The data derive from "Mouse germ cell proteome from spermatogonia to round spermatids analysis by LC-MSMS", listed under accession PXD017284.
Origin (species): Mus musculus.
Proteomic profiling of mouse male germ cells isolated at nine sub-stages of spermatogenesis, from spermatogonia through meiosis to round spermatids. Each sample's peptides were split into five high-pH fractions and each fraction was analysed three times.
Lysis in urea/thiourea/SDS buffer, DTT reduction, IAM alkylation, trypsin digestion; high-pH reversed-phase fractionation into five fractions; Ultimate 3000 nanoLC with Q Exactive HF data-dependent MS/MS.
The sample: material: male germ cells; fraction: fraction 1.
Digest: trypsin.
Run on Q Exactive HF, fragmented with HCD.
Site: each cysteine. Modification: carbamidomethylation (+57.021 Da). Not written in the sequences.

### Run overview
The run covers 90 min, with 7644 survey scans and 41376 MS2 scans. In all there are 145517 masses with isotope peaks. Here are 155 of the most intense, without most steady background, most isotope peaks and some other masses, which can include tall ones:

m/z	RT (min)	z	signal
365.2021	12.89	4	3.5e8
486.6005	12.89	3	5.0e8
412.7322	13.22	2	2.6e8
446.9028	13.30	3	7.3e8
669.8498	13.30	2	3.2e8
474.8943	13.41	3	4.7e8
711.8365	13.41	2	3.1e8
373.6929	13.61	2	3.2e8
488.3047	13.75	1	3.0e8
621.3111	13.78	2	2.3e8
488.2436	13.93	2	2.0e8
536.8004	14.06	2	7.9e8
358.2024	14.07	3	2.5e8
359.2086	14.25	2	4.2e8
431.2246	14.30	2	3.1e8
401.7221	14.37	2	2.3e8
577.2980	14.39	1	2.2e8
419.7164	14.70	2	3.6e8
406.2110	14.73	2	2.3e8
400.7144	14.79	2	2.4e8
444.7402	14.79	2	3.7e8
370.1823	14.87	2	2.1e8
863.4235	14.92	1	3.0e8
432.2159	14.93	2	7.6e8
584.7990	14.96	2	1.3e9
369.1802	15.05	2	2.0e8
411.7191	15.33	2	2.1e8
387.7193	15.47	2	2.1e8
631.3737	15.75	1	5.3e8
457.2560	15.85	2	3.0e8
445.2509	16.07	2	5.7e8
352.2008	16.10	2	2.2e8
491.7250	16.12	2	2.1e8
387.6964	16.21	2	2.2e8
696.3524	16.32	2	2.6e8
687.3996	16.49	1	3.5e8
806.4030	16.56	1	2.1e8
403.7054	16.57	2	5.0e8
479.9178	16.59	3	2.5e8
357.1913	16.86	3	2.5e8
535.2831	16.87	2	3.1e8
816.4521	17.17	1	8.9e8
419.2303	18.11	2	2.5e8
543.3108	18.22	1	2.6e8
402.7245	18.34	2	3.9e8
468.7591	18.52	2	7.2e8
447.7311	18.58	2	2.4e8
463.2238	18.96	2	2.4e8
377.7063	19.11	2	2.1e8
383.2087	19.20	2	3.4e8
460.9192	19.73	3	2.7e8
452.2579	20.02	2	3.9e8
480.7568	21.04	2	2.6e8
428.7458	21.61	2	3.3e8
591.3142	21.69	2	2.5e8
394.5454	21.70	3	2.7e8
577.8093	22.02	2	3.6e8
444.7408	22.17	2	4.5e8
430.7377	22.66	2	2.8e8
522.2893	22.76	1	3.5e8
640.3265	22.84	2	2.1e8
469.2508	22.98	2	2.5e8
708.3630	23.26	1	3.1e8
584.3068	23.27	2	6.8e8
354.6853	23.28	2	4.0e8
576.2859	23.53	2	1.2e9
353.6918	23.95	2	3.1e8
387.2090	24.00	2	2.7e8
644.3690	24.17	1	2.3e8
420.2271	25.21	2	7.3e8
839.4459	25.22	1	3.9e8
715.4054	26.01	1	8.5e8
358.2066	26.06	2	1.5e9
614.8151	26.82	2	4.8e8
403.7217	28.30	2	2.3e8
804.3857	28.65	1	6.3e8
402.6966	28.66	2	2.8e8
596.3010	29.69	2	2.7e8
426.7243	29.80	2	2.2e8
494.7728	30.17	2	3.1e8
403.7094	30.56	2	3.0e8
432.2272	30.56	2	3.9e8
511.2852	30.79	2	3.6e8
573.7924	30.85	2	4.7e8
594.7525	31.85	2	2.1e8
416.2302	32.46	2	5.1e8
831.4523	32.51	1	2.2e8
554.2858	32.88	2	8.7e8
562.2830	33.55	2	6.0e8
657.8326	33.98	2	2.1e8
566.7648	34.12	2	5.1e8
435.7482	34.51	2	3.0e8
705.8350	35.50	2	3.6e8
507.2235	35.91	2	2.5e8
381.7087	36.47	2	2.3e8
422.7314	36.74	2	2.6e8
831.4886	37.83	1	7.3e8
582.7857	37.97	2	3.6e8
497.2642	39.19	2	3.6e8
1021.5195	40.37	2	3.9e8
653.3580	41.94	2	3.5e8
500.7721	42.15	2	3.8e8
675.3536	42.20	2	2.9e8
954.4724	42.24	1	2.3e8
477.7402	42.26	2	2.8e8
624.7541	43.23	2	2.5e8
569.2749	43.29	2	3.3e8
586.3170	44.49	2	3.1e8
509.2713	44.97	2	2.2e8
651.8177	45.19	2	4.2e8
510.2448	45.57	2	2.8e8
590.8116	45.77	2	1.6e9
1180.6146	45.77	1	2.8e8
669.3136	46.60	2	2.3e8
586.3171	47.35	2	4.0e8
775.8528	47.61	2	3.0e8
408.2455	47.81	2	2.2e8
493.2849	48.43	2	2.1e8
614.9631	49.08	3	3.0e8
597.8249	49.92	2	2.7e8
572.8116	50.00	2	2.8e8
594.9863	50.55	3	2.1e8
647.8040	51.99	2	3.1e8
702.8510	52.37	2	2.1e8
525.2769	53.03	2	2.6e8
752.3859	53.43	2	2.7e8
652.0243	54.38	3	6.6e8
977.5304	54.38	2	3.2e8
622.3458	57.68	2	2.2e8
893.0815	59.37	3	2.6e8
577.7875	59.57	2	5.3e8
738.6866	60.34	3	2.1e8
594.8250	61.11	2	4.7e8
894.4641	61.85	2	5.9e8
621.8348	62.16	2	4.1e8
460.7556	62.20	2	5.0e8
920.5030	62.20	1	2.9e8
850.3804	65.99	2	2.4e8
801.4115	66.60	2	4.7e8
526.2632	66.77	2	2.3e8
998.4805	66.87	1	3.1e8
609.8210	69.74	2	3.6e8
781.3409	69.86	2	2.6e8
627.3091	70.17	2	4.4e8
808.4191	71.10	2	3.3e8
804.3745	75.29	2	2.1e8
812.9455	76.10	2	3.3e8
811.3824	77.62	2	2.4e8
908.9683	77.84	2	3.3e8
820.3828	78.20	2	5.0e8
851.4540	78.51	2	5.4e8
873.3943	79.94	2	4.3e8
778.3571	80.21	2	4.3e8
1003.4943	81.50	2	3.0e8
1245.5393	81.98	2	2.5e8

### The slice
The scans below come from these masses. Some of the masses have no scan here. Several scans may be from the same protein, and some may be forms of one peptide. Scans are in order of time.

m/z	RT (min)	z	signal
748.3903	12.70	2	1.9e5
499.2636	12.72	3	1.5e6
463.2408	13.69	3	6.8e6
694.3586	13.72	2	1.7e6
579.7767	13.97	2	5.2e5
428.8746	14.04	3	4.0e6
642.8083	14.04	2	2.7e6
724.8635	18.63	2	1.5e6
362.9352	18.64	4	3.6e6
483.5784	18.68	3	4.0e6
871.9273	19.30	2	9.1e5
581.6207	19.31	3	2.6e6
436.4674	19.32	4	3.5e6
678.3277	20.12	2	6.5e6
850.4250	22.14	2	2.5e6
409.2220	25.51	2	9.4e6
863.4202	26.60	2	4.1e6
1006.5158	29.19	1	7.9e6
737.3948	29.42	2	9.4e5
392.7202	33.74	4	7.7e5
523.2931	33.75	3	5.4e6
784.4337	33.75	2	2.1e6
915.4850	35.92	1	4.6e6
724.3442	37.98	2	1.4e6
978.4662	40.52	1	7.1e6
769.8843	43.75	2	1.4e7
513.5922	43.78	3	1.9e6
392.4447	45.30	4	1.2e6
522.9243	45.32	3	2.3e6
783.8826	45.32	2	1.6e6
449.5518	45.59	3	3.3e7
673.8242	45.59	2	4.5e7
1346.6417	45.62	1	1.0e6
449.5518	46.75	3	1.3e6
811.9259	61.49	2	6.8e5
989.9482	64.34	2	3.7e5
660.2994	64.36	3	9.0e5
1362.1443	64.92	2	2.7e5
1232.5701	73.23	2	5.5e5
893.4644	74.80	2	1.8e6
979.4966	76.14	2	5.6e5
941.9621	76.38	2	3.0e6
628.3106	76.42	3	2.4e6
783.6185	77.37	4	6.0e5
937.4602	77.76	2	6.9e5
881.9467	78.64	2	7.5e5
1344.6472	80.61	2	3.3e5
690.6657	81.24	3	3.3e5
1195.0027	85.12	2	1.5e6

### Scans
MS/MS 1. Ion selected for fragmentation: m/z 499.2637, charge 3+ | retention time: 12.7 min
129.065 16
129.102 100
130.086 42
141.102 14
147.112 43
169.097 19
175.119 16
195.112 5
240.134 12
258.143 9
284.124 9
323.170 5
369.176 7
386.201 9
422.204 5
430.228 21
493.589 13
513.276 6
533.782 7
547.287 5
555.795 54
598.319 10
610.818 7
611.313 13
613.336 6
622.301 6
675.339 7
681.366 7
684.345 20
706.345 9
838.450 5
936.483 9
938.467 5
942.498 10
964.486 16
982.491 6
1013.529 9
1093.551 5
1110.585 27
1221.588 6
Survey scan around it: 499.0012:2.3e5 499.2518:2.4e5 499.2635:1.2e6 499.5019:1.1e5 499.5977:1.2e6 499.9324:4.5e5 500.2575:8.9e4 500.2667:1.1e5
Marked peaks: 147.11: y1, 430.23: y4, 598.32: y6, 942.50: y9, 1013.53: y10, 1110.59: y11, 555.80: y11 2+, 684.35: y14 2+, 386.20: b4, 533.78: b11 2+, 610.82: b13 2+, 675.34: b14 2+, 129.10: y1-H2O, 130.09: y1-NH3, 258.14: y2-H2O, 1093.55: y11-NH3, 547.29: y11-NH3 2+, 611.31: y12-H2O 2+, 169.10: b2-NH3, 240.13: b3-NH3, 369.18: b4-NH3, 493.59: precursor-NH3 3+, 129.07: internal GA, 284.12: internal PGE, 323.17: internal PAPG, 513.28: internal PASTR
Top candidate: KGAEPASTRPAPGEK (0.99)
Protein: Zinc finger and SCAN domain-containing protein 21 (Zscan21, Q07231)

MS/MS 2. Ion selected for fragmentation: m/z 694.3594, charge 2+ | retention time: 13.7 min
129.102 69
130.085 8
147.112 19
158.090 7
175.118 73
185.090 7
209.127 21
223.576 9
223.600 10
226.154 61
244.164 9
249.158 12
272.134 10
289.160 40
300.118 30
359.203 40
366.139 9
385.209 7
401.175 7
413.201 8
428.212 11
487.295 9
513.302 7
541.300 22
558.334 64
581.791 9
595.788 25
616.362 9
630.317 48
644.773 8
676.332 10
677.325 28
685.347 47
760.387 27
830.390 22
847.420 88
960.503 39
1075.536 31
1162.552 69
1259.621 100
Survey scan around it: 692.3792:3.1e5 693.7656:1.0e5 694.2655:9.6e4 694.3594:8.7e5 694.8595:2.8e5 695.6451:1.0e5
Marked peaks: 175.12: y1, 359.20: y3, 487.30: y4, 558.33: y5, 760.39: y7, 847.42: y8, 960.50: y9, 1075.54: y10, 1162.55: y11, 581.79: y11 2+, 1259.62: y12, 630.32: y12 2+, 226.15: b2, 428.21: b4, 541.30: b5, 830.39: b8, 158.09: y1-NH3, 209.13: b2-NH3, 513.30: a5, 685.35: precursor-H2O 2+, 185.09: internal PS, 300.12: internal PSD, 413.20: internal PSDI
Top candidate: KPSDISSDAKPSR (0.99)
Protein: Papillary Renal Cell carcinoma (Translocation-associated) (Prcc, Q9EQC8)

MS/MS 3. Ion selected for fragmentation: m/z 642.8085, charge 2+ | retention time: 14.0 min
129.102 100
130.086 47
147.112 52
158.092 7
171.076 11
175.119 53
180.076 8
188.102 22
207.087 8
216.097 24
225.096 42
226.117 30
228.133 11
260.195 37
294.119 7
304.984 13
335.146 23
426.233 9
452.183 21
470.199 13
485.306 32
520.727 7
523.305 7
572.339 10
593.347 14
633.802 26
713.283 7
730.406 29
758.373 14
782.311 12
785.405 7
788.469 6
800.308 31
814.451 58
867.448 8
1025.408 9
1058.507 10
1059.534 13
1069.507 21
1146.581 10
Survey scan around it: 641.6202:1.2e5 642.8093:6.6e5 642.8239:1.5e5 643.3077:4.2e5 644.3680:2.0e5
Marked peaks: 147.11: y1, 260.20: y2, 485.31: y4, 572.34: y5, 730.41: y7, 216.10: b2, 713.28: b7, 800.31: b8, 129.10: y1-H2O, 130.09: y1-NH3, 782.31: b8-H2O, 188.10: a2, 633.80: precursor-H2O 2+, 207.09: internal SH-H2O, 225.10: internal SH, 226.12: internal PQ, 426.23: internal SPQL
Top candidate: NTDSHSASPQLK (0.99)
Protein: DNA topoisomerase 2-binding protein 1 (Topbp1, Q6ZQF0)

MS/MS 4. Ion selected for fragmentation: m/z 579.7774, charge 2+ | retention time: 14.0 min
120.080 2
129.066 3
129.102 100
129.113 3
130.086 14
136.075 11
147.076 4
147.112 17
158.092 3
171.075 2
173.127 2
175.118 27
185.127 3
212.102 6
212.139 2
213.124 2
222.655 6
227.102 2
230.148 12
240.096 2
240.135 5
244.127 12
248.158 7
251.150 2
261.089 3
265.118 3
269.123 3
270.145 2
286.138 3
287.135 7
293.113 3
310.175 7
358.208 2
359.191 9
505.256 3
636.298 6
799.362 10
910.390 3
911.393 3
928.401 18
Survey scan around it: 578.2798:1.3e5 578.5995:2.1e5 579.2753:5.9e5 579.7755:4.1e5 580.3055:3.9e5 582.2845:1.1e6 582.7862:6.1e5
Marked peaks: 147.11: y1, 248.16: y2, 505.26: y4, 636.30: y5, 799.36: y6, 928.40: y7, 230.15: b2, 359.19: b3, 910.39: b7, 129.10: y1-H2O, 130.09: y1-NH3, 358.21: y3-H2O, 244.13: y4-H2O 2+, 212.14: b2-H2O, 213.12: b2-NH3, 136.08: imm(Y), 911.39: b7 13C
Top candidate: TKEYMEQTK with an M+1 precursor (0.99)
Protein: Disks large-associated protein 5 (Dlgap5, Q8K4R9)

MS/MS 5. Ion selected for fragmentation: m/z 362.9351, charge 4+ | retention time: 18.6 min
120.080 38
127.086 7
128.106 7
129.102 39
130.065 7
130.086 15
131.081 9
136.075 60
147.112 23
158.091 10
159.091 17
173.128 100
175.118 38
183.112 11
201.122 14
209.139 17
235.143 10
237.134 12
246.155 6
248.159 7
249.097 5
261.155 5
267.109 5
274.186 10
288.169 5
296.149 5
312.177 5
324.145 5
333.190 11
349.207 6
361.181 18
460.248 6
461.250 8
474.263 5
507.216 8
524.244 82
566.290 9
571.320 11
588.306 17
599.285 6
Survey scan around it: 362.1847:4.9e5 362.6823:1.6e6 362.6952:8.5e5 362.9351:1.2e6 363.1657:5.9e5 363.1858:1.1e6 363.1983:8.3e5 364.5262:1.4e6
Marked peaks: 147.11: y1, 333.19: y2, 599.29: y4, 237.13: b2, 129.10: y1-H2O, 130.09: y1-NH3, 296.15: b5-H2O 2+, 209.14: a2, 159.09: imm(W)
Top candidate: HVKDEQIEHWK (0.90)
Protein: Lysine-specific histone demethylase 1A (Kdm1a, Q6ZQ88)

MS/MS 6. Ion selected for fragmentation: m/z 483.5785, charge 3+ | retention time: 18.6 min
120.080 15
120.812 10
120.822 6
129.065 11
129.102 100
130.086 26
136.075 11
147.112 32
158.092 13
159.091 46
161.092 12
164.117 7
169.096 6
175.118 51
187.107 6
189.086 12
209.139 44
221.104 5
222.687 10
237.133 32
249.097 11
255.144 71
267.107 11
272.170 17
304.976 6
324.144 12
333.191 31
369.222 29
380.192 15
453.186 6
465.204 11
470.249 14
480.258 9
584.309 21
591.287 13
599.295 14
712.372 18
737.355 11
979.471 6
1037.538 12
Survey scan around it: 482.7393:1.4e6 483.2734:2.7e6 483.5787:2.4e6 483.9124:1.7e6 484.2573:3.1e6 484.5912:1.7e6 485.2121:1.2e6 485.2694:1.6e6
The same neutral mass as scan 5, in a different charge state and at about the same time. Shared peaks include that scan's b2, y1, y2 and y4.
Marked peaks: 147.11: y1, 333.19: y2, 470.25: y3, 599.30: y4, 712.37: y5, 237.13: b2, 480.26: b4, 737.36: b6, 979.47: b8, 129.10: y1-H2O, 130.09: y1-NH3, 591.29: b5-H2O, 209.14: a2, 380.19: internal IEH, 453.19: internal EHW, 159.09: imm(W)
Top candidate: HVKDEQIEHWK (0.99)
Protein: Lysine-specific histone demethylase 1A (Kdm1a, Q6ZQ88)

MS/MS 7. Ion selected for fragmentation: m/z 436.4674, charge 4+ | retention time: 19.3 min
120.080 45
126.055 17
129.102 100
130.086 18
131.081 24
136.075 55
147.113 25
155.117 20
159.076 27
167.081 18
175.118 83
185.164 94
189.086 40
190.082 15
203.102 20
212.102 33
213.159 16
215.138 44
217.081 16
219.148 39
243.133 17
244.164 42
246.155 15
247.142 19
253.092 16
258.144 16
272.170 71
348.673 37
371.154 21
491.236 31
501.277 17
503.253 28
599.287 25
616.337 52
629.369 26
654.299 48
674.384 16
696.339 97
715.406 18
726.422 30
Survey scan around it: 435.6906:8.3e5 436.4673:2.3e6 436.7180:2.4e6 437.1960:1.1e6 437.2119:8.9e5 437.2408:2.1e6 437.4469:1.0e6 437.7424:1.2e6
Marked peaks: 175.12: y1, 599.29: y5, 696.34: y6, 348.67: y6 2+, 213.16: b2, 185.16: a2, 258.14: internal SGI
Top candidate: VLPNNSGIDHPGHTER (0.90)
Protein: a variant or close relative of Predicted gene 15107 (Gm15107, B1B0X0)

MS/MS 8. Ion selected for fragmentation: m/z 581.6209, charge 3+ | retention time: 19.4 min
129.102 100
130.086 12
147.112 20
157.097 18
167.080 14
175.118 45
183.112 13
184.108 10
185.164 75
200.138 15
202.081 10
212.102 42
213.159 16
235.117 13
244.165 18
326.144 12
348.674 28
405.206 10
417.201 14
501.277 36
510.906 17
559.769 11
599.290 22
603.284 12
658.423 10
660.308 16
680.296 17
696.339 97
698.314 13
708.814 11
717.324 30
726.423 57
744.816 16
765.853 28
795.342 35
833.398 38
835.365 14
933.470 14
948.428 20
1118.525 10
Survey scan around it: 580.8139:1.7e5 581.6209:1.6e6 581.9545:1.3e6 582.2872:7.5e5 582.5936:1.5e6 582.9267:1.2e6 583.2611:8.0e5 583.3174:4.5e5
The same neutral mass as scan 7, at another charge and at about the same time. Shared peaks include that scan's b2, y1, y5, y6 and y6 2+.
Marked peaks: 175.12: y1, 405.21: y3, 599.29: y5, 696.34: y6, 348.67: y6 2+, 833.40: y7, 417.20: y7 2+, 948.43: y8, 1118.53: y10, 559.77: y10 2+, 603.28: y11 2+, 660.31: y12 2+, 717.32: y13 2+, 765.85: y14 2+, 510.91: y14 3+, 213.16: b2, 708.81: y13-NH3 2+, 185.16: a2, 184.11: internal PN-CO, 202.08: internal NS, 212.10: internal PN, 235.12: internal HP, 326.14: internal PNN
Top candidate: VLPNNSGIDHPGHTER (0.99)
Protein: a variant or close relative of Predicted gene 15107 (Gm15107, B1B0X0)

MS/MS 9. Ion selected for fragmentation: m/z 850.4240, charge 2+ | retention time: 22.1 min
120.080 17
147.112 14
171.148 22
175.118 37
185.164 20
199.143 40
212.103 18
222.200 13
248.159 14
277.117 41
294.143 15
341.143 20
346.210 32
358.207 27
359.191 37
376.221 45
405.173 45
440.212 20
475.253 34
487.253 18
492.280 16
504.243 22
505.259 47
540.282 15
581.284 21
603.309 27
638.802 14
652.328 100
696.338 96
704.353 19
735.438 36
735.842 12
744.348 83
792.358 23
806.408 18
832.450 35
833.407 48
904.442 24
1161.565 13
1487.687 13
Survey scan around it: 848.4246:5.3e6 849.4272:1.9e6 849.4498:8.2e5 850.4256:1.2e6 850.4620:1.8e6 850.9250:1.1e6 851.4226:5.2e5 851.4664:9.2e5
Marked peaks: 175.12: y1, 696.34: y6, 904.44: y8, 1161.57: y11, 581.28: y11 2+, 638.80: y12 2+, 1487.69: y14, 744.35: y14 2+, 735.84: y14-NH3 2+, 185.16: a2, 440.21: internal LPNN(+0.98)
Top candidate: VLPNN(+0.98)SGIAHPGHTER (0.85); alternatively something unlisted (0.15)
Protein: Predicted gene 15107 (Gm15107, B1B0X0)

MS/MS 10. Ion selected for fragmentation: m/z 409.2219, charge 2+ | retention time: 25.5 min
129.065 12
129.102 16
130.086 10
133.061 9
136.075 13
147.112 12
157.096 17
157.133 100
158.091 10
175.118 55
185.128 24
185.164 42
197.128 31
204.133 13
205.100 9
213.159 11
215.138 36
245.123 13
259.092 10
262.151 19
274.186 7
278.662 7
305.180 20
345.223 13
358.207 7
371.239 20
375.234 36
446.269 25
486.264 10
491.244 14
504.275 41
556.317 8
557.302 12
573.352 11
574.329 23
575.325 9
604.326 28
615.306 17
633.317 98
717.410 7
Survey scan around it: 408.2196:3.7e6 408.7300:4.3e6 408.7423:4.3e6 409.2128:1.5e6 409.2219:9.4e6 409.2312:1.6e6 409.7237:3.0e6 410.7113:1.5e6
Marked peaks: 175.12: y1, 262.15: y2, 375.23: y3, 504.28: y4, 633.32: y5, 185.13: b2, 158.09: y1-NH3, 245.12: y2-NH3, 358.21: y3-NH3, 486.26: y4-H2O, 615.31: y5-H2O, 157.13: a2, 259.09: internal EE
Top candidate: ALEEISR (0.75); alternatively ALEELSR (0.20)
Protein: Short-chain specific acyl-CoA dehydrogenase, mitochondrial (Acads, Q07417) (or a close relative)

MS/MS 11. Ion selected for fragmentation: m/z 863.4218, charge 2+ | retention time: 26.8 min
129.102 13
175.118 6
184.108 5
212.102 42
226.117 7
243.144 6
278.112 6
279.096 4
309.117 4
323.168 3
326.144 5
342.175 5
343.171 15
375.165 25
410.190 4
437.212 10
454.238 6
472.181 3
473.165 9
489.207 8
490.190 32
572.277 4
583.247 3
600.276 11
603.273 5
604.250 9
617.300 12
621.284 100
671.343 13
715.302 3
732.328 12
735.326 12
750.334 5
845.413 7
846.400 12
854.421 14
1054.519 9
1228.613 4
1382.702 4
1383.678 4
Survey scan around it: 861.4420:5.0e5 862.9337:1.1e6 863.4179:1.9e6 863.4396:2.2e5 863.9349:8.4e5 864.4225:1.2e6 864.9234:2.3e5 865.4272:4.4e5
Marked peaks: 175.12: y1, 671.34: y6, 1383.68: y13, 343.17: b3, 342.18: y3-NH3, 326.14: b3-NH3, 854.42: precursor-H2O 2+
Top candidate: RADLN(+0.98)QGIGEPQSPSR (0.30); alternatively RADLNQGIGEPQSPSR with an M+1 precursor (0.10); alternatively something unlisted (0.60)
Protein: EF-hand domain-containing protein D2 (Efhd2, Q9D8Y0), if the peptide is right

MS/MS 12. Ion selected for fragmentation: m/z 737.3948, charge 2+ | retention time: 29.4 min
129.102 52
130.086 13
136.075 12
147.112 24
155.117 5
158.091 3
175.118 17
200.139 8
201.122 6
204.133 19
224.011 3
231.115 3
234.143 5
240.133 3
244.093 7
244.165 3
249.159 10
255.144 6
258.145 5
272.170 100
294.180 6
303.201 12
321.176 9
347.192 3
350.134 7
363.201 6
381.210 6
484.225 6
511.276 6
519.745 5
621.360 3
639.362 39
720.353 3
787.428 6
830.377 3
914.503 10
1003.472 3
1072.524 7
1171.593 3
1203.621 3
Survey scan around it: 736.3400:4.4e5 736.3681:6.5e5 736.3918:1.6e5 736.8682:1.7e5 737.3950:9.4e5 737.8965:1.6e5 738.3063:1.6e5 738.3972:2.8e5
Marked peaks: 147.11: y1, 204.13: y2, 303.20: y3, 787.43: y9, 1203.62: y13, 200.14: b2, 1072.52: b12, 1171.59: b13, 129.10: y1-H2O, 130.09: y1-NH3
Top candidate: KAASTDLGAGEAVVGK (0.90)
Protein: R3H domain containing 1 (R3hdm1, E9Q9Q2)

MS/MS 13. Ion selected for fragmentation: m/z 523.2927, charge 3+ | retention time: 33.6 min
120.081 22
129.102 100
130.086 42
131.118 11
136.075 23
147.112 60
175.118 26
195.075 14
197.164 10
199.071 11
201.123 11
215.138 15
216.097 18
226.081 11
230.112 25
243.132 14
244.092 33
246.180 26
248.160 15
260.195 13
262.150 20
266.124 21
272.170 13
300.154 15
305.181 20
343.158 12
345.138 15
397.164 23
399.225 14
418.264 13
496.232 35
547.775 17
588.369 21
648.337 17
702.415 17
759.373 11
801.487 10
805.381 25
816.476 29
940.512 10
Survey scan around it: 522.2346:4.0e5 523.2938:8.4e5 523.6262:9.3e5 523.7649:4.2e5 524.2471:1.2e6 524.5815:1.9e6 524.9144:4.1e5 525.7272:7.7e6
Marked peaks: 147.11: y1, 248.16: y2, 940.51: y8, 547.78: b10 2+, 129.10: y1-H2O, 130.09: y1-NH3
Top candidate: KLESVAAEHEILTK (0.90)
Protein: Protein CIP2A (Cip2a, Q8BWY9)
Another precursor seems to contribute: AGHMVPSDQGEMALK (3+, m/z 524.25): 260.20: y2, 266.12: b3, 397.16: b4, 496.23: b5, 648.34: y6

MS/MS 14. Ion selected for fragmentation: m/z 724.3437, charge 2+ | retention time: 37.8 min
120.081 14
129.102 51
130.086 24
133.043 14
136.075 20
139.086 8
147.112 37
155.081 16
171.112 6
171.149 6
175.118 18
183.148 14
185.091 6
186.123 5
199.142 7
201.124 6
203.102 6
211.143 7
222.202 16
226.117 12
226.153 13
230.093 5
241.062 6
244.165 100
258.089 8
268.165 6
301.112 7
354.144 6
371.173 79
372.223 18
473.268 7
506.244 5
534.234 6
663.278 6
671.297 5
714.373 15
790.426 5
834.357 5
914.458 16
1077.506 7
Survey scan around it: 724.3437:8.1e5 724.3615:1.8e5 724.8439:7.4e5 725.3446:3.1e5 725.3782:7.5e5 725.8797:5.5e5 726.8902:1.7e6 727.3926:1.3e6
Marked peaks: 147.11: y1, 244.17: y2, 714.37: y7, 914.46: y9, 1077.51: y10, 258.09: b2, 371.17: b3, 534.23: b4, 663.28: b5, 129.10: y1-H2O, 130.09: y1-NH3, 226.15: y2-H2O, 133.04: a1, 230.09: a2, 506.24: a4, 171.11: internal AV, 183.15: internal PL-CO, 211.14: internal PL, 268.17: internal AVP, 301.11: internal N(+0.98)GQ, 136.08: imm(Y)
Top candidate: CPLYEAN(+0.98)GQAVPK (0.98)
Protein: Lysine-specific histone demethylase 1A (Kdm1a, Q6ZQ88)

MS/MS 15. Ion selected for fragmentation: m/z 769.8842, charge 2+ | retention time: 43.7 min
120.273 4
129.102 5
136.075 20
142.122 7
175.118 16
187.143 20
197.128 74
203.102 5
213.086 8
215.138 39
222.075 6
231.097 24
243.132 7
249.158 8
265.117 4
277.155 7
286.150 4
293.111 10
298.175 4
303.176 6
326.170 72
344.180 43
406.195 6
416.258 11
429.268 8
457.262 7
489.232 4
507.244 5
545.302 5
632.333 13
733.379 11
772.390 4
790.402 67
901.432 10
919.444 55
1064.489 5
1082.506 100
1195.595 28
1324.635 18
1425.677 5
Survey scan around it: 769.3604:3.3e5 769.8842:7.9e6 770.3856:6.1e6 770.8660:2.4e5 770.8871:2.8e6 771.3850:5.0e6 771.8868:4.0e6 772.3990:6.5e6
Marked peaks: 175.12: y1, 303.18: y2, 416.26: y3, 545.30: y4, 632.33: y5, 733.38: y6, 790.40: y7, 919.44: y8, 1082.51: y9, 1195.60: y10, 1324.64: y11, 1425.68: y12, 215.14: b2, 344.18: b3, 457.26: b4, 286.15: y2-NH3, 772.39: y7-H2O, 901.43: y8-H2O, 1064.49: y9-H2O, 197.13: b2-H2O, 326.17: b3-H2O, 187.14: a2, 429.27: a4, 203.10: internal TE-CO, 213.09: internal TE-H2O, 231.10: internal TE, 243.13: internal EI, 249.16: internal IY-CO, 265.12: internal YE-CO, 277.16: internal IY, 293.11: internal YE, 406.20: internal EIY, 507.24: internal TEIY, 136.08: imm(Y)
Top candidate: ITEIYEGTSEIQR (0.99)
Protein: Short-chain specific acyl-CoA dehydrogenase, mitochondrial (Acads, Q07417)

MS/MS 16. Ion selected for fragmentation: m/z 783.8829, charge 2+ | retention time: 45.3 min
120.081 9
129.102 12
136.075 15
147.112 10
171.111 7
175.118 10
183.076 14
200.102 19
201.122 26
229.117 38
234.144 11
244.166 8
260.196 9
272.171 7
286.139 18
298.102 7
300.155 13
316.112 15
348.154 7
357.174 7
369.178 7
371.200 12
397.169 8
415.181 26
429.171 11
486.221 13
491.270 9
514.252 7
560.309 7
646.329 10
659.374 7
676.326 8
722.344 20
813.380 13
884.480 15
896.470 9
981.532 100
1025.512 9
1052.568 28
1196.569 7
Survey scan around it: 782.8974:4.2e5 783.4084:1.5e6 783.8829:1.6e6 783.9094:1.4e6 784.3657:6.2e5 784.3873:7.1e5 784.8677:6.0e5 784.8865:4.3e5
Marked peaks: 147.11: y1, 234.14: y2, 371.20: y3, 646.33: y5, 896.47: y7, 1025.51: y8, 200.10: b2, 429.17: b4, 1196.57: b10, 129.10: y1-H2O, 183.08: b2-NH3, 120.08: imm(F)
Top candidate: AQNDIEHLFQHSK (0.99)
Protein: Protein CIP2A (Cip2a, Q8BWY9)
Another precursor seems to contribute: VEADVAPPQVQGDLK (2+, m/z 783.41): 229.12: b2, 260.20: y2, 300.16: b3, 415.18: b4, 514.25: b5, 659.37: y6, 884.48: y8, 981.53: y9, 1052.57: y10

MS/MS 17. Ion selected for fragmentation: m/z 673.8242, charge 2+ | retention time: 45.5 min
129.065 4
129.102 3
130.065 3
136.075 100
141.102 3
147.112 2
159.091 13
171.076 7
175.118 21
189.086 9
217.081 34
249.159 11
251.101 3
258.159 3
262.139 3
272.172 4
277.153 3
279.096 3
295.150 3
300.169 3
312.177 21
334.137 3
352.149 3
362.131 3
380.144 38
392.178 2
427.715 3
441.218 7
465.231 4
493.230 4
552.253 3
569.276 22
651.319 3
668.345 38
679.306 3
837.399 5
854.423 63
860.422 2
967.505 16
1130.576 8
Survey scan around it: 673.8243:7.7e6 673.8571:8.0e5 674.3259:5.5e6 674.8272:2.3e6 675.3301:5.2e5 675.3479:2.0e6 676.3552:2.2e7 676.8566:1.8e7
Marked peaks: 175.12: y1, 312.18: y2, 441.22: y3, 569.28: y4, 668.35: y5, 854.42: y6, 427.72: y6 2+, 967.51: y7, 1130.58: y8, 217.08: b2, 380.14: b3, 493.23: b4, 679.31: b5, 295.15: y2-NH3, 552.25: y4-NH3, 651.32: y5-NH3, 837.40: y6-NH3, 362.13: b3-H2O, 189.09: a2, 352.15: a3, 465.23: a4, 249.16: internal YL-CO, 251.10: internal DY-CO, 277.15: internal YL, 279.10: internal DY, 300.17: internal LW, 392.18: internal DYL, 136.08: imm(Y), 159.09: imm(W)
Top candidate: TDYLWVQEHR (0.99)
Protein: Predicted gene 15107 (Gm15107, B1B0X0)

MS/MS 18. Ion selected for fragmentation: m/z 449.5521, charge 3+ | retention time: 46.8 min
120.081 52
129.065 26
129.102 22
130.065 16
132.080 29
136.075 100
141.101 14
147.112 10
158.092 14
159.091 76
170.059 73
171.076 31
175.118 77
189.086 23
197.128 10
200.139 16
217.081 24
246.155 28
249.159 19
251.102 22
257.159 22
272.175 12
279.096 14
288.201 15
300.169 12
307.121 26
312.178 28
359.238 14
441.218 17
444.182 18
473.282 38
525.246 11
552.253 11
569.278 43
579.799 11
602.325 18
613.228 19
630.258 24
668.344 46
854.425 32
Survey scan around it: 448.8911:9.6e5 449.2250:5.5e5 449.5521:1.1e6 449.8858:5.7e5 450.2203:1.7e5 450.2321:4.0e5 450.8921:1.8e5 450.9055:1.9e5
The same neutral mass as scan 17, in a different charge state. Shared peaks include that scan's b2, y1, y2, y3, y4, y5 and y6.
Marked peaks: 175.12: y1, 312.18: y2, 441.22: y3, 569.28: y4, 668.34: y5, 854.43: y6, 217.08: b2, 158.09: y1-NH3, 552.25: y4-NH3, 189.09: a2, 251.10: internal DY-CO, 272.18: internal LW-CO, 279.10: internal DY, 300.17: internal LW, 136.08: imm(Y), 159.09: imm(W)
Top candidate: TDYLWVQEHR (0.99)
Protein: Predicted gene 15107 (Gm15107, B1B0X0)

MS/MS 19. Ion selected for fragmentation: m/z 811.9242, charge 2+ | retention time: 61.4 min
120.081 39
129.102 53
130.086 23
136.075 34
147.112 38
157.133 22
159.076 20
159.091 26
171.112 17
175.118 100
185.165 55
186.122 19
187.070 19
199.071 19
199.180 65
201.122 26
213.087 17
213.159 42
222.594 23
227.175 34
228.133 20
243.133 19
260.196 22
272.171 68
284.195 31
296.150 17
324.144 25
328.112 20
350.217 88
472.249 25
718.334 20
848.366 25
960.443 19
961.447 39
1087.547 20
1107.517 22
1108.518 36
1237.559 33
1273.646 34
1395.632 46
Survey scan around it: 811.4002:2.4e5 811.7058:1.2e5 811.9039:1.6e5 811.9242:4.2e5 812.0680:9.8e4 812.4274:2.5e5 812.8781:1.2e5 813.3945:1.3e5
Marked peaks: 147.11: y1, 260.20: y2, 1273.65: y10, 213.16: b2, 350.22: b3, 129.10: y1-H2O, 130.09: y1-NH3, 185.17: a2, 159.09: imm(W)
Top candidate: VIHWELENN(+0.98)QVLK (0.40); alternatively VIHWELEN(+0.98)NQVLK (0.30); alternatively something unlisted (0.30)
Protein: Elongator complex protein 2 (Elp2, Q91WG4), if the peptide is right

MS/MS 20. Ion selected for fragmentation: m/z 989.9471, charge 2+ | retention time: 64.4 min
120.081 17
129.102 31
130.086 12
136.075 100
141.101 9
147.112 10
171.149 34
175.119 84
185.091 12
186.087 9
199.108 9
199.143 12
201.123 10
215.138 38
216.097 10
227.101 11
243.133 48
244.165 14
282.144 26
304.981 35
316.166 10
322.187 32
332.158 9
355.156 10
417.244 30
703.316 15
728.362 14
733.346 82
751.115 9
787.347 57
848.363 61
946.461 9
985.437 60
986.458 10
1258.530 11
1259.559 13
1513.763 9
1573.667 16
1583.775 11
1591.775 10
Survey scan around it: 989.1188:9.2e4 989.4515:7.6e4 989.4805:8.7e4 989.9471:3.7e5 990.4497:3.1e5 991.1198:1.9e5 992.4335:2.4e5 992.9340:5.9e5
Marked peaks: 175.12: y1, 417.24: y3, 733.35: y7, 848.36: y8, 985.44: y9, 1258.53: y11, 703.32: y12 2+, 787.35: y14 2+, 243.13: b2, 215.14: a2, 316.17: internal PAF, 332.16: internal YPA, 120.08: imm(F), 136.08: imm(Y)
Top candidate: ELYPAFCIHN(+0.98)GGSDLER (0.99)
Protein: Ubiquitin-protein ligase E3C (Ube3c, Q80U95)

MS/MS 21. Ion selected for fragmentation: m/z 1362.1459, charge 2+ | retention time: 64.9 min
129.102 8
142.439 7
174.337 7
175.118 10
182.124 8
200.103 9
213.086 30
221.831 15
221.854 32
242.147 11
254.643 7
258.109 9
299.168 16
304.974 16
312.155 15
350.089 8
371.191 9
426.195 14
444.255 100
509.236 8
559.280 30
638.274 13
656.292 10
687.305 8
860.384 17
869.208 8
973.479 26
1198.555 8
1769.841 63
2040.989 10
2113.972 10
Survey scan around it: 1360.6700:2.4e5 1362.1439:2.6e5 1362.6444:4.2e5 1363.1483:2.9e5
Marked peaks: 175.12: y1, 444.26: y4, 559.28: y5, 860.38: y7, 973.48: y8, 1769.84: y15, 2113.97: y18, 200.10: b2, 299.17: b3, 656.29: y6-H2O, 213.09: internal PD, 242.15: internal QI, 258.11: internal EQ, 312.16: internal VPD, 371.19: internal EQI, 426.20: internal PDVN
Top candidate: QAVPDVNTEPSQNEQIIWDDPTAR (0.90)
Protein: DNA topoisomerase 2-binding protein 1 (Topbp1, Q6ZQF0)

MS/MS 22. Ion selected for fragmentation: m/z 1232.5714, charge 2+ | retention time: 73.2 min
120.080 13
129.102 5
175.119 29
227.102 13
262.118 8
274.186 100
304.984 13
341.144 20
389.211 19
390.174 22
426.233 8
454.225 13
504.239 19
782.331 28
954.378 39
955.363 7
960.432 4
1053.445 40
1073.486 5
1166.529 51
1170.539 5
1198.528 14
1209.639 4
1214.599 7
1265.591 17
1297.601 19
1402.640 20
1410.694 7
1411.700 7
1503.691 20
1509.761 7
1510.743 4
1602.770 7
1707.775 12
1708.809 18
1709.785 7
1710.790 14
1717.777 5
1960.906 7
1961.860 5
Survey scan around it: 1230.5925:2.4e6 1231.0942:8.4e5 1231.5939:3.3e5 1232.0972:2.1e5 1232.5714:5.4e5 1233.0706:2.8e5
Marked peaks: 175.12: y1, 274.19: y2, 389.21: y3, 504.24: y4, 782.33: y6, 954.38: y8, 1053.45: y9, 1166.53: y10, 1265.59: y11, 1402.64: y12, 1503.69: y13, 1602.77: y14, 1717.78: y15, 1960.91: y17, 262.12: b2, 390.17: b3, 960.43: b8, 1198.53: b10, 1297.60: b11, 1410.69: b12, 1509.76: b13, 120.08: imm(F), 1411.70: b12 13C
Top candidate: FNQLNEDVTHVIVGDYDDDVR with an M+1 precursor (0.99)
Protein: DNA topoisomerase 2-binding protein 1 (Topbp1, Q6ZQF0)

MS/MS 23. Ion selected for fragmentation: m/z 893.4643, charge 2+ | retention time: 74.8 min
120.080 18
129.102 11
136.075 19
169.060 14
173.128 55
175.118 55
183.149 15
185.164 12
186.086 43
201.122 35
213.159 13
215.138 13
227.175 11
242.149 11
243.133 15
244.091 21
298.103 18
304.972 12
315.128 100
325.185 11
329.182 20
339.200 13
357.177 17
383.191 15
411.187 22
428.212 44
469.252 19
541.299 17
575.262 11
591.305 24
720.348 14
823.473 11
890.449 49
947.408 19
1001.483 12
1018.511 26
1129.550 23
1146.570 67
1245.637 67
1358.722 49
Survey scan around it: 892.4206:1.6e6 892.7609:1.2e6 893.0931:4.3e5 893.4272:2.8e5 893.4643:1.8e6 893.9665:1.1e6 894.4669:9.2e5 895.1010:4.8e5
Marked peaks: 175.12: y1, 591.31: y5, 720.35: y6, 890.45: y8, 1018.51: y9, 1146.57: y10, 1245.64: y11, 1358.72: y12, 186.09: b2, 315.13: b3, 428.21: b4, 541.30: b5, 1001.48: y9-NH3, 1129.55: y10-NH3, 169.06: b2-NH3, 298.10: b3-NH3, 411.19: b4-NH3, 173.13: internal SL-CO, 185.16: internal LV-CO, 201.12: internal SL, 213.16: internal LV, 215.14: internal LT, 227.18: internal IL, 243.13: internal EI, 244.09: internal NE, 357.18: internal NEI
Top candidate: ANEILVQQGLESLTDR (0.99)
Protein: Disks large-associated protein 5 (Dlgap5, Q8K4R9)

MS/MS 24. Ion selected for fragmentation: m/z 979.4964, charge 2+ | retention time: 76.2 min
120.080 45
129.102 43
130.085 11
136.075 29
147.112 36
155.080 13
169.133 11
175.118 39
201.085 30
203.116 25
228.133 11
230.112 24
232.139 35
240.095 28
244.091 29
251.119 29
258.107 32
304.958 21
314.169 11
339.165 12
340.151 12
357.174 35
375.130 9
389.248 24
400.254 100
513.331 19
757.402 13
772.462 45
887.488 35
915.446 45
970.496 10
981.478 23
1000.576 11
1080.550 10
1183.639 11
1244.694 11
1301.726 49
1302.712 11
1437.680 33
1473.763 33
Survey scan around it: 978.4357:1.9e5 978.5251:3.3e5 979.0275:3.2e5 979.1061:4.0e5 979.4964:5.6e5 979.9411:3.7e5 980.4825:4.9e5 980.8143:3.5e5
Marked peaks: 175.12: y1, 389.25: y3, 772.46: y7, 887.49: y8, 1000.58: y9, 1244.69: y11, 1301.73: y12, 1473.76: y14, 258.11: b2, 357.17: b3, 240.10: b2-H2O, 339.17: b3-H2O, 340.15: b3-NH3, 230.11: a2, 970.50: precursor-H2O 2+, 155.08: internal GP, 228.13: internal VQ, 120.08: imm(F)
Top candidate: QEVQGDGPFLDGINVTIR (0.99)
Protein: Ubiquitin-protein ligase E3C (Ube3c, Q80U95)

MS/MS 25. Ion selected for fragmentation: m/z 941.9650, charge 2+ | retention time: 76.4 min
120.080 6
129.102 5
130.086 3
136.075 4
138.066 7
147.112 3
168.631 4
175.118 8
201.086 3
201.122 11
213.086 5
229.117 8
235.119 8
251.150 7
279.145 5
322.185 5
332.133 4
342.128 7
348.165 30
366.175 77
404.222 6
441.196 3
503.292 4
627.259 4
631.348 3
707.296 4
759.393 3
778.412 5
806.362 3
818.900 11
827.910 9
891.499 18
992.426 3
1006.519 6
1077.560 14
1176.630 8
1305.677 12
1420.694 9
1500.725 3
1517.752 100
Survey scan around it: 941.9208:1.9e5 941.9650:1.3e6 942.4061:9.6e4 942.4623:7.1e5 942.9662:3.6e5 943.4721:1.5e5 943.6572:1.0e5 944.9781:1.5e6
Marked peaks: 175.12: y1, 404.22: y3, 503.29: y4, 631.35: y5, 778.41: y6, 891.50: y7, 1006.52: y8, 1077.56: y9, 1176.63: y10, 1305.68: y11, 1420.69: y12, 1517.75: y13, 827.91: y14 2+, 229.12: b2, 366.18: b3, 707.30: b6, 806.36: b7, 992.43: b9, 1500.73: y13-NH3, 818.90: y14-H2O 2+, 348.17: b3-H2O, 201.12: a2, 213.09: internal PD, 235.12: internal HP, 251.15: internal LH, 342.13: internal PDE, 441.20: internal PDEV, 627.26: internal PDEVAD, 120.08: imm(F)
Top candidate: DLHPDEVADLFQVTQR (0.99)
Protein: Bis(5'-adenosyl)-triphosphatase (Fhit, O89106)

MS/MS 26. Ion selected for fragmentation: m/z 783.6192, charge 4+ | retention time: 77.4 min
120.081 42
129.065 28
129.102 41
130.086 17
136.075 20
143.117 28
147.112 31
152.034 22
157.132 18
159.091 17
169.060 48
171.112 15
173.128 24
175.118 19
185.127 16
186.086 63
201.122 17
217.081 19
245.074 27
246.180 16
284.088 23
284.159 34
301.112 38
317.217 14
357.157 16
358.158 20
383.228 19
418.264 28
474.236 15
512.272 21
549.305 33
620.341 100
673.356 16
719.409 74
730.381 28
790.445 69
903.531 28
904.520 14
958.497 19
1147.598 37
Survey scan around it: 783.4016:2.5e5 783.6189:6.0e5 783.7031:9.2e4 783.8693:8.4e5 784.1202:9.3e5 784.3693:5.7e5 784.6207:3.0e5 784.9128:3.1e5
Marked peaks: 147.11: y1, 246.18: y2, 317.22: y3, 418.26: y4, 549.31: y5, 620.34: y6, 719.41: y7, 790.45: y8, 903.53: y9, 1147.60: y11, 186.09: b2, 301.11: b3, 129.10: y1-H2O, 130.09: y1-NH3, 201.12: y4-NH3 2+, 169.06: b2-NH3, 284.09: b3-NH3, 143.12: internal AV-CO, 157.13: internal LA-CO, 171.11: internal AV, 185.13: internal LA, 217.08: internal N(+0.98)E-CO, 245.07: internal N(+0.98)E, 358.16: internal IN(+0.98)E
Top candidate: GQDMETEAHQNKLEEMIN(+0.98)ELAVAMTAVK (0.85); alternatively something unlisted (0.15)
Protein: Transmembrane emp24 domain-containing protein 2 (Tmed2, Q9R0Q3)

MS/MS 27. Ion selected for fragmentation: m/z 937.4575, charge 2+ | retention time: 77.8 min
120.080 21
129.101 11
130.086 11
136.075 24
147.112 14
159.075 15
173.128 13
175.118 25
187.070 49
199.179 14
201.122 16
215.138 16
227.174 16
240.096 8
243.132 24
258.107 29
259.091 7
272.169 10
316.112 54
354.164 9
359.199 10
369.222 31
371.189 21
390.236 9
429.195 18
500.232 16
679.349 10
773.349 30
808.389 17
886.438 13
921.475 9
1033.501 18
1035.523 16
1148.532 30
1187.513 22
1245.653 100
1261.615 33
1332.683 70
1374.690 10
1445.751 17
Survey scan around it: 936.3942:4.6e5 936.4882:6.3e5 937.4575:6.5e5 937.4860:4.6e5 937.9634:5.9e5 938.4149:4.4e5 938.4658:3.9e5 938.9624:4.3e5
Marked peaks: 175.12: y1, 272.17: y2, 359.20: y3, 773.35: y7, 886.44: y8, 1033.50: y9, 1148.53: y10, 1261.62: y11, 1374.69: y12, 243.13: b2, 371.19: b3, 500.23: b4, 354.16: b3-NH3, 215.14: a2, 120.08: imm(F)
Top candidate: LEQEILDFIGNNESPR (0.90)
Protein: R3H domain containing 1 (R3hdm1, E9Q9Q2)
Another precursor seems to contribute: GEELLSPLNLEQAAYAR (2+, m/z 937.48): 187.07: b2, 316.11: b3, 429.20: b4, 679.35: y6, 808.39: y7, 921.48: y8, 1035.52: y9, 1245.65: y11, 1332.68: y12

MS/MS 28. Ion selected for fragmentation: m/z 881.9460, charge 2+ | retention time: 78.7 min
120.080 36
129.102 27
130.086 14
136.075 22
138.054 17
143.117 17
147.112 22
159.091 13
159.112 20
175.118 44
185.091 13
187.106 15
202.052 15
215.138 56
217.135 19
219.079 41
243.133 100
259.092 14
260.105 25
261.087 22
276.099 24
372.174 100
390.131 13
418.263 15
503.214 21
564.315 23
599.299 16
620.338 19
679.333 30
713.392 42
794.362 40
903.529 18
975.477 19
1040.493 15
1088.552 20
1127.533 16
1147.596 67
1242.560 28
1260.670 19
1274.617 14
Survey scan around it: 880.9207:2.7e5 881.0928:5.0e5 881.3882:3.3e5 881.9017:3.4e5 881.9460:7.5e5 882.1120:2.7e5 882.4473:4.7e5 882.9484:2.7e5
Against scan 26, this peptide measures about 1368.57 Da lighter. The peaks in common include that scan's y1, y4, y6, y9 and y11.
Marked peaks: 147.11: y1, 418.26: y4, 620.34: y6, 903.53: y9, 1147.60: y11, 1260.67: y12, 243.13: b2, 372.17: b3, 503.21: b4, 129.10: y1-H2O, 130.09: y1-NH3, 215.14: a2, 259.09: internal EE, 261.09: internal EM, 390.13: internal EEM
Top candidate: LEEMIN(+0.98)ELAVAMTAVK (0.98)
Protein: Transmembrane emp24 domain-containing protein 2 (Tmed2, Q9R0Q3)

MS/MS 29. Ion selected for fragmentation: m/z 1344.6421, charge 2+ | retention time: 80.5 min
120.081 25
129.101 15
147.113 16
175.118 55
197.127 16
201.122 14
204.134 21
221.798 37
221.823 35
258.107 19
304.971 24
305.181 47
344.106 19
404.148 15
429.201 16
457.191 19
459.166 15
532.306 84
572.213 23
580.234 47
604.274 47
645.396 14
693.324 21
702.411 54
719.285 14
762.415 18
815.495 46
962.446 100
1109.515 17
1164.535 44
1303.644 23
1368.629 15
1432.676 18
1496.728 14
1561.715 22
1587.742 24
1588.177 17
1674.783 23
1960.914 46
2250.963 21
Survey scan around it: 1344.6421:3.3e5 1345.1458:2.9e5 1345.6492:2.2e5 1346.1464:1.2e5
Marked peaks: 147.11: y1, 204.13: y2, 305.18: y3, 532.31: y6, 645.40: y7, 702.41: y8, 815.50: y9, 1303.64: y13, 1432.68: y14, 1561.72: y15, 1674.78: y16, 1960.91: y19, 129.10: y1-H2O, 1368.63: b14-NH3
Top candidate: QGPSSGTLSAQLEEDEEDLGIGGLTGK (0.90)
Protein: Gamma-tubulin complex component 4 (Tubgcp4, Q9D4F8)

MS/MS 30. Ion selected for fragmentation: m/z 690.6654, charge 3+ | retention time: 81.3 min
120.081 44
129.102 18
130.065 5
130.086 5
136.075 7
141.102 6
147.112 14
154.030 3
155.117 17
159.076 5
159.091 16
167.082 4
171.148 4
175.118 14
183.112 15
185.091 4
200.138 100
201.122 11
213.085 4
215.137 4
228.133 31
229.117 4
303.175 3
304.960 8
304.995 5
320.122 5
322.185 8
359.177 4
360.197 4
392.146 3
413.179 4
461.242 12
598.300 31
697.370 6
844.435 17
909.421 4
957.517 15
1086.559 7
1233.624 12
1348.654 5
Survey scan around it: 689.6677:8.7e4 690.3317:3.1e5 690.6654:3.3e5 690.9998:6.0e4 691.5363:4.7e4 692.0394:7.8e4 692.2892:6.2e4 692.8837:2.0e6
Marked peaks: -
Top candidate: not identified

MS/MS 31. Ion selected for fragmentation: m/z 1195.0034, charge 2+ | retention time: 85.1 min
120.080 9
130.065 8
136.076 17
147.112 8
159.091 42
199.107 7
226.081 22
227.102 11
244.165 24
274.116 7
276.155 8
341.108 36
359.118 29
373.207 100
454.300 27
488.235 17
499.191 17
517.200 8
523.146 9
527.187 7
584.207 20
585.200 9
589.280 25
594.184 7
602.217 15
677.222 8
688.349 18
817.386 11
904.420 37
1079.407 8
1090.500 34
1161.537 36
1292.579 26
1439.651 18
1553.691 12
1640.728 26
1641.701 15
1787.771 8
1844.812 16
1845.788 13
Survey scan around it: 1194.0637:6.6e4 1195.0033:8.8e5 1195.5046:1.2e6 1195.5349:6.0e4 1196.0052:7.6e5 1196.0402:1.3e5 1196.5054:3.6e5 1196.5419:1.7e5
Marked peaks: 147.11: y1, 276.16: y2, 373.21: y3, 488.24: y4, 589.28: y5, 688.35: y6, 817.39: y7, 904.42: y8, 1090.50: y9, 1161.54: y10, 1292.58: y11, 1439.65: y12, 1553.69: y13, 1640.73: y14, 1787.77: y15, 1844.81: y16, 359.12: b3, 602.22: b5, 226.08: b2-H2O, 341.11: b3-H2O, 527.19: b4-H2O, 584.21: b5-H2O, 1079.41: b9-H2O, 199.11: internal PE-CO, 227.10: internal PE, 274.12: internal WS, 120.08: imm(F), 159.09: imm(W)
Top candidate: ENDWGFSNFMAWSEVTDPEK (0.99)
Protein: Ubiquitin carboxyl-terminal hydrolase 7 (Usp7, Q6A4J8)

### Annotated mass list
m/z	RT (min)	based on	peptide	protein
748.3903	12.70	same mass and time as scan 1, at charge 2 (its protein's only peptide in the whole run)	KGAEPASTRPAPGEK	Zscan21 (rests on one peptide)
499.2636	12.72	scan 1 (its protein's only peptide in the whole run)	KGAEPASTRPAPGEK	Zscan21 (rests on one peptide)
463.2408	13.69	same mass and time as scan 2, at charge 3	KPSDISSDAKPSR	Prcc
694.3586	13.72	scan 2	KPSDISSDAKPSR	Prcc
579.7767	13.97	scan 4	TKEYMEQTK with an M+1 precursor	Dlgap5
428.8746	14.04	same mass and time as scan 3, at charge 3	NTDSHSASPQLK	Topbp1
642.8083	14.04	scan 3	NTDSHSASPQLK	Topbp1
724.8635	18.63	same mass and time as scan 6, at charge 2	HVKDEQIEHWK	Kdm1a
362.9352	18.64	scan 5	HVKDEQIEHWK	Kdm1a
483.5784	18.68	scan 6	HVKDEQIEHWK	Kdm1a
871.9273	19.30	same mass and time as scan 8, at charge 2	VLPNNSGIDHPGHTER	a variant or close relative of Predicted gene 15107 (B1B0X0)
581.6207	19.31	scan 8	VLPNNSGIDHPGHTER	a variant or close relative of Predicted gene 15107 (B1B0X0)
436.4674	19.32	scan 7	VLPNNSGIDHPGHTER	a variant or close relative of Predicted gene 15107 (B1B0X0)
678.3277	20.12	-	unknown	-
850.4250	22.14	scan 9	VLPNN(+0.98)SGIAHPGHTER	Predicted gene 15107 (B1B0X0)
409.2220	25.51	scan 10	ALEEISR (I or L uncertain)	Acads (or a close relative)
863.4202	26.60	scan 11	RADLN(+0.98)QGIGEPQSPSR (only a guess)	Efhd2, if the peptide is right
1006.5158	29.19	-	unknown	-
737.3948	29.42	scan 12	KAASTDLGAGEAVVGK	R3hdm1
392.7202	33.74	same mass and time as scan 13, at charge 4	KLESVAAEHEILTK	Cip2a
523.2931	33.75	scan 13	KLESVAAEHEILTK	Cip2a
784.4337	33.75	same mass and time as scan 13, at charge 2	KLESVAAEHEILTK	Cip2a
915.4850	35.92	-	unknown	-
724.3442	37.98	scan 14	CPLYEAN(+0.98)GQAVPK	Kdm1a
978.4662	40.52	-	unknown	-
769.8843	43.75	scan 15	ITEIYEGTSEIQR	Acads
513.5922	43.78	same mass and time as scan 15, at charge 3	ITEIYEGTSEIQR	Acads
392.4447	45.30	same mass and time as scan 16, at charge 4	AQNDIEHLFQHSK	Cip2a
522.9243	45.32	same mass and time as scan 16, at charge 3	AQNDIEHLFQHSK	Cip2a
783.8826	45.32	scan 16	AQNDIEHLFQHSK	Cip2a
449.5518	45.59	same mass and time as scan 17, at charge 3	TDYLWVQEHR	Predicted gene 15107 (B1B0X0)
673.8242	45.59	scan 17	TDYLWVQEHR	Predicted gene 15107 (B1B0X0)
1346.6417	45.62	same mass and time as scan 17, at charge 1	TDYLWVQEHR	Predicted gene 15107 (B1B0X0)
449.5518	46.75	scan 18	TDYLWVQEHR	Predicted gene 15107 (B1B0X0)
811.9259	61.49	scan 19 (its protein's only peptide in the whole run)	VIHWELENN(+0.98)QVLK (only a guess)	Elp2, if the peptide is right (rests on one peptide)
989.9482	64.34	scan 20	ELYPAFCIHN(+0.98)GGSDLER	Ube3c
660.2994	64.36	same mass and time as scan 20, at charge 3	ELYPAFCIHN(+0.98)GGSDLER	Ube3c
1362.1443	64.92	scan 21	QAVPDVNTEPSQNEQIIWDDPTAR	Topbp1
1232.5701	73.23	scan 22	FNQLNEDVTHVIVGDYDDDVR with an M+1 precursor	Topbp1
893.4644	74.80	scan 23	ANEILVQQGLESLTDR	Dlgap5
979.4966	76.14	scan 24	QEVQGDGPFLDGINVTIR	Ube3c
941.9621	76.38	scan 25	DLHPDEVADLFQVTQR	Fhit
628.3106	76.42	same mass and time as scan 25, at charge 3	DLHPDEVADLFQVTQR	Fhit
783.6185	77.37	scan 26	GQDMETEAHQNKLEEMIN(+0.98)ELAVAMTAVK	Tmed2
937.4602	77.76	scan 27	LEQEILDFIGNNESPR	R3hdm1
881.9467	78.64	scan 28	LEEMIN(+0.98)ELAVAMTAVK	Tmed2
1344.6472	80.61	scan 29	QGPSSGTLSAQLEEDEEDLGIGGLTGK	Tubgcp4
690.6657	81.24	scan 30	unknown	-
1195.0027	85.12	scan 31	ENDWGFSNFMAWSEVTDPEK	Usp7

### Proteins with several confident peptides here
- Scans 3, 21 and 22: 3 peptides of DNA topoisomerase 2-binding protein 1 (Topbp1, Q6ZQF0). These scans cover residues 388-408, 883-894 and 1130-1153 of its 1515 residues.
- Scans 4 and 23: 2 peptides of Disks large-associated protein 5 (Dlgap5, Q8K4R9). These scans cover residues 156-164 and 358-373 of its 808 residues.
- Scans 5, 6 and 14: 2 peptides of Lysine-specific histone demethylase 1A (Kdm1a, Q6ZQ88). These scans cover residues 361-373 and 423-433 of its 853 residues.
- Scans 7, 8, 9, 17 and 18: 3 peptides of Predicted gene 15107 (Gm15107, B1B0X0) or of its close relatives.
- Scans 10 and 15: 2 peptides of Short-chain specific acyl-CoA dehydrogenase, mitochondrial (Acads, Q07417). These scans cover residues 101-107 and 387-399 of its 412 residues. 1 of the peptides could also come from a close relative.
- Scans 12 and 27: 2 peptides of R3H domain containing 1 (R3hdm1, E9Q9Q2). These scans cover residues 174-189 and 1004-1019 of its 1135 residues.
- Scans 13 and 16: 2 peptides of Protein CIP2A (Cip2a, Q8BWY9). These scans cover residues 705-731 of its 907 residues.
- Scans 20 and 24: 2 peptides of Ubiquitin-protein ligase E3C (Ube3c, Q80U95). These scans cover residues 711-728 and 1028-1044 of its 1083 residues.
- Scans 26 and 28: 2 peptides of Transmembrane emp24 domain-containing protein 2 (Tmed2, Q9R0Q3). These scans cover residues 118-145 of its 201 residues.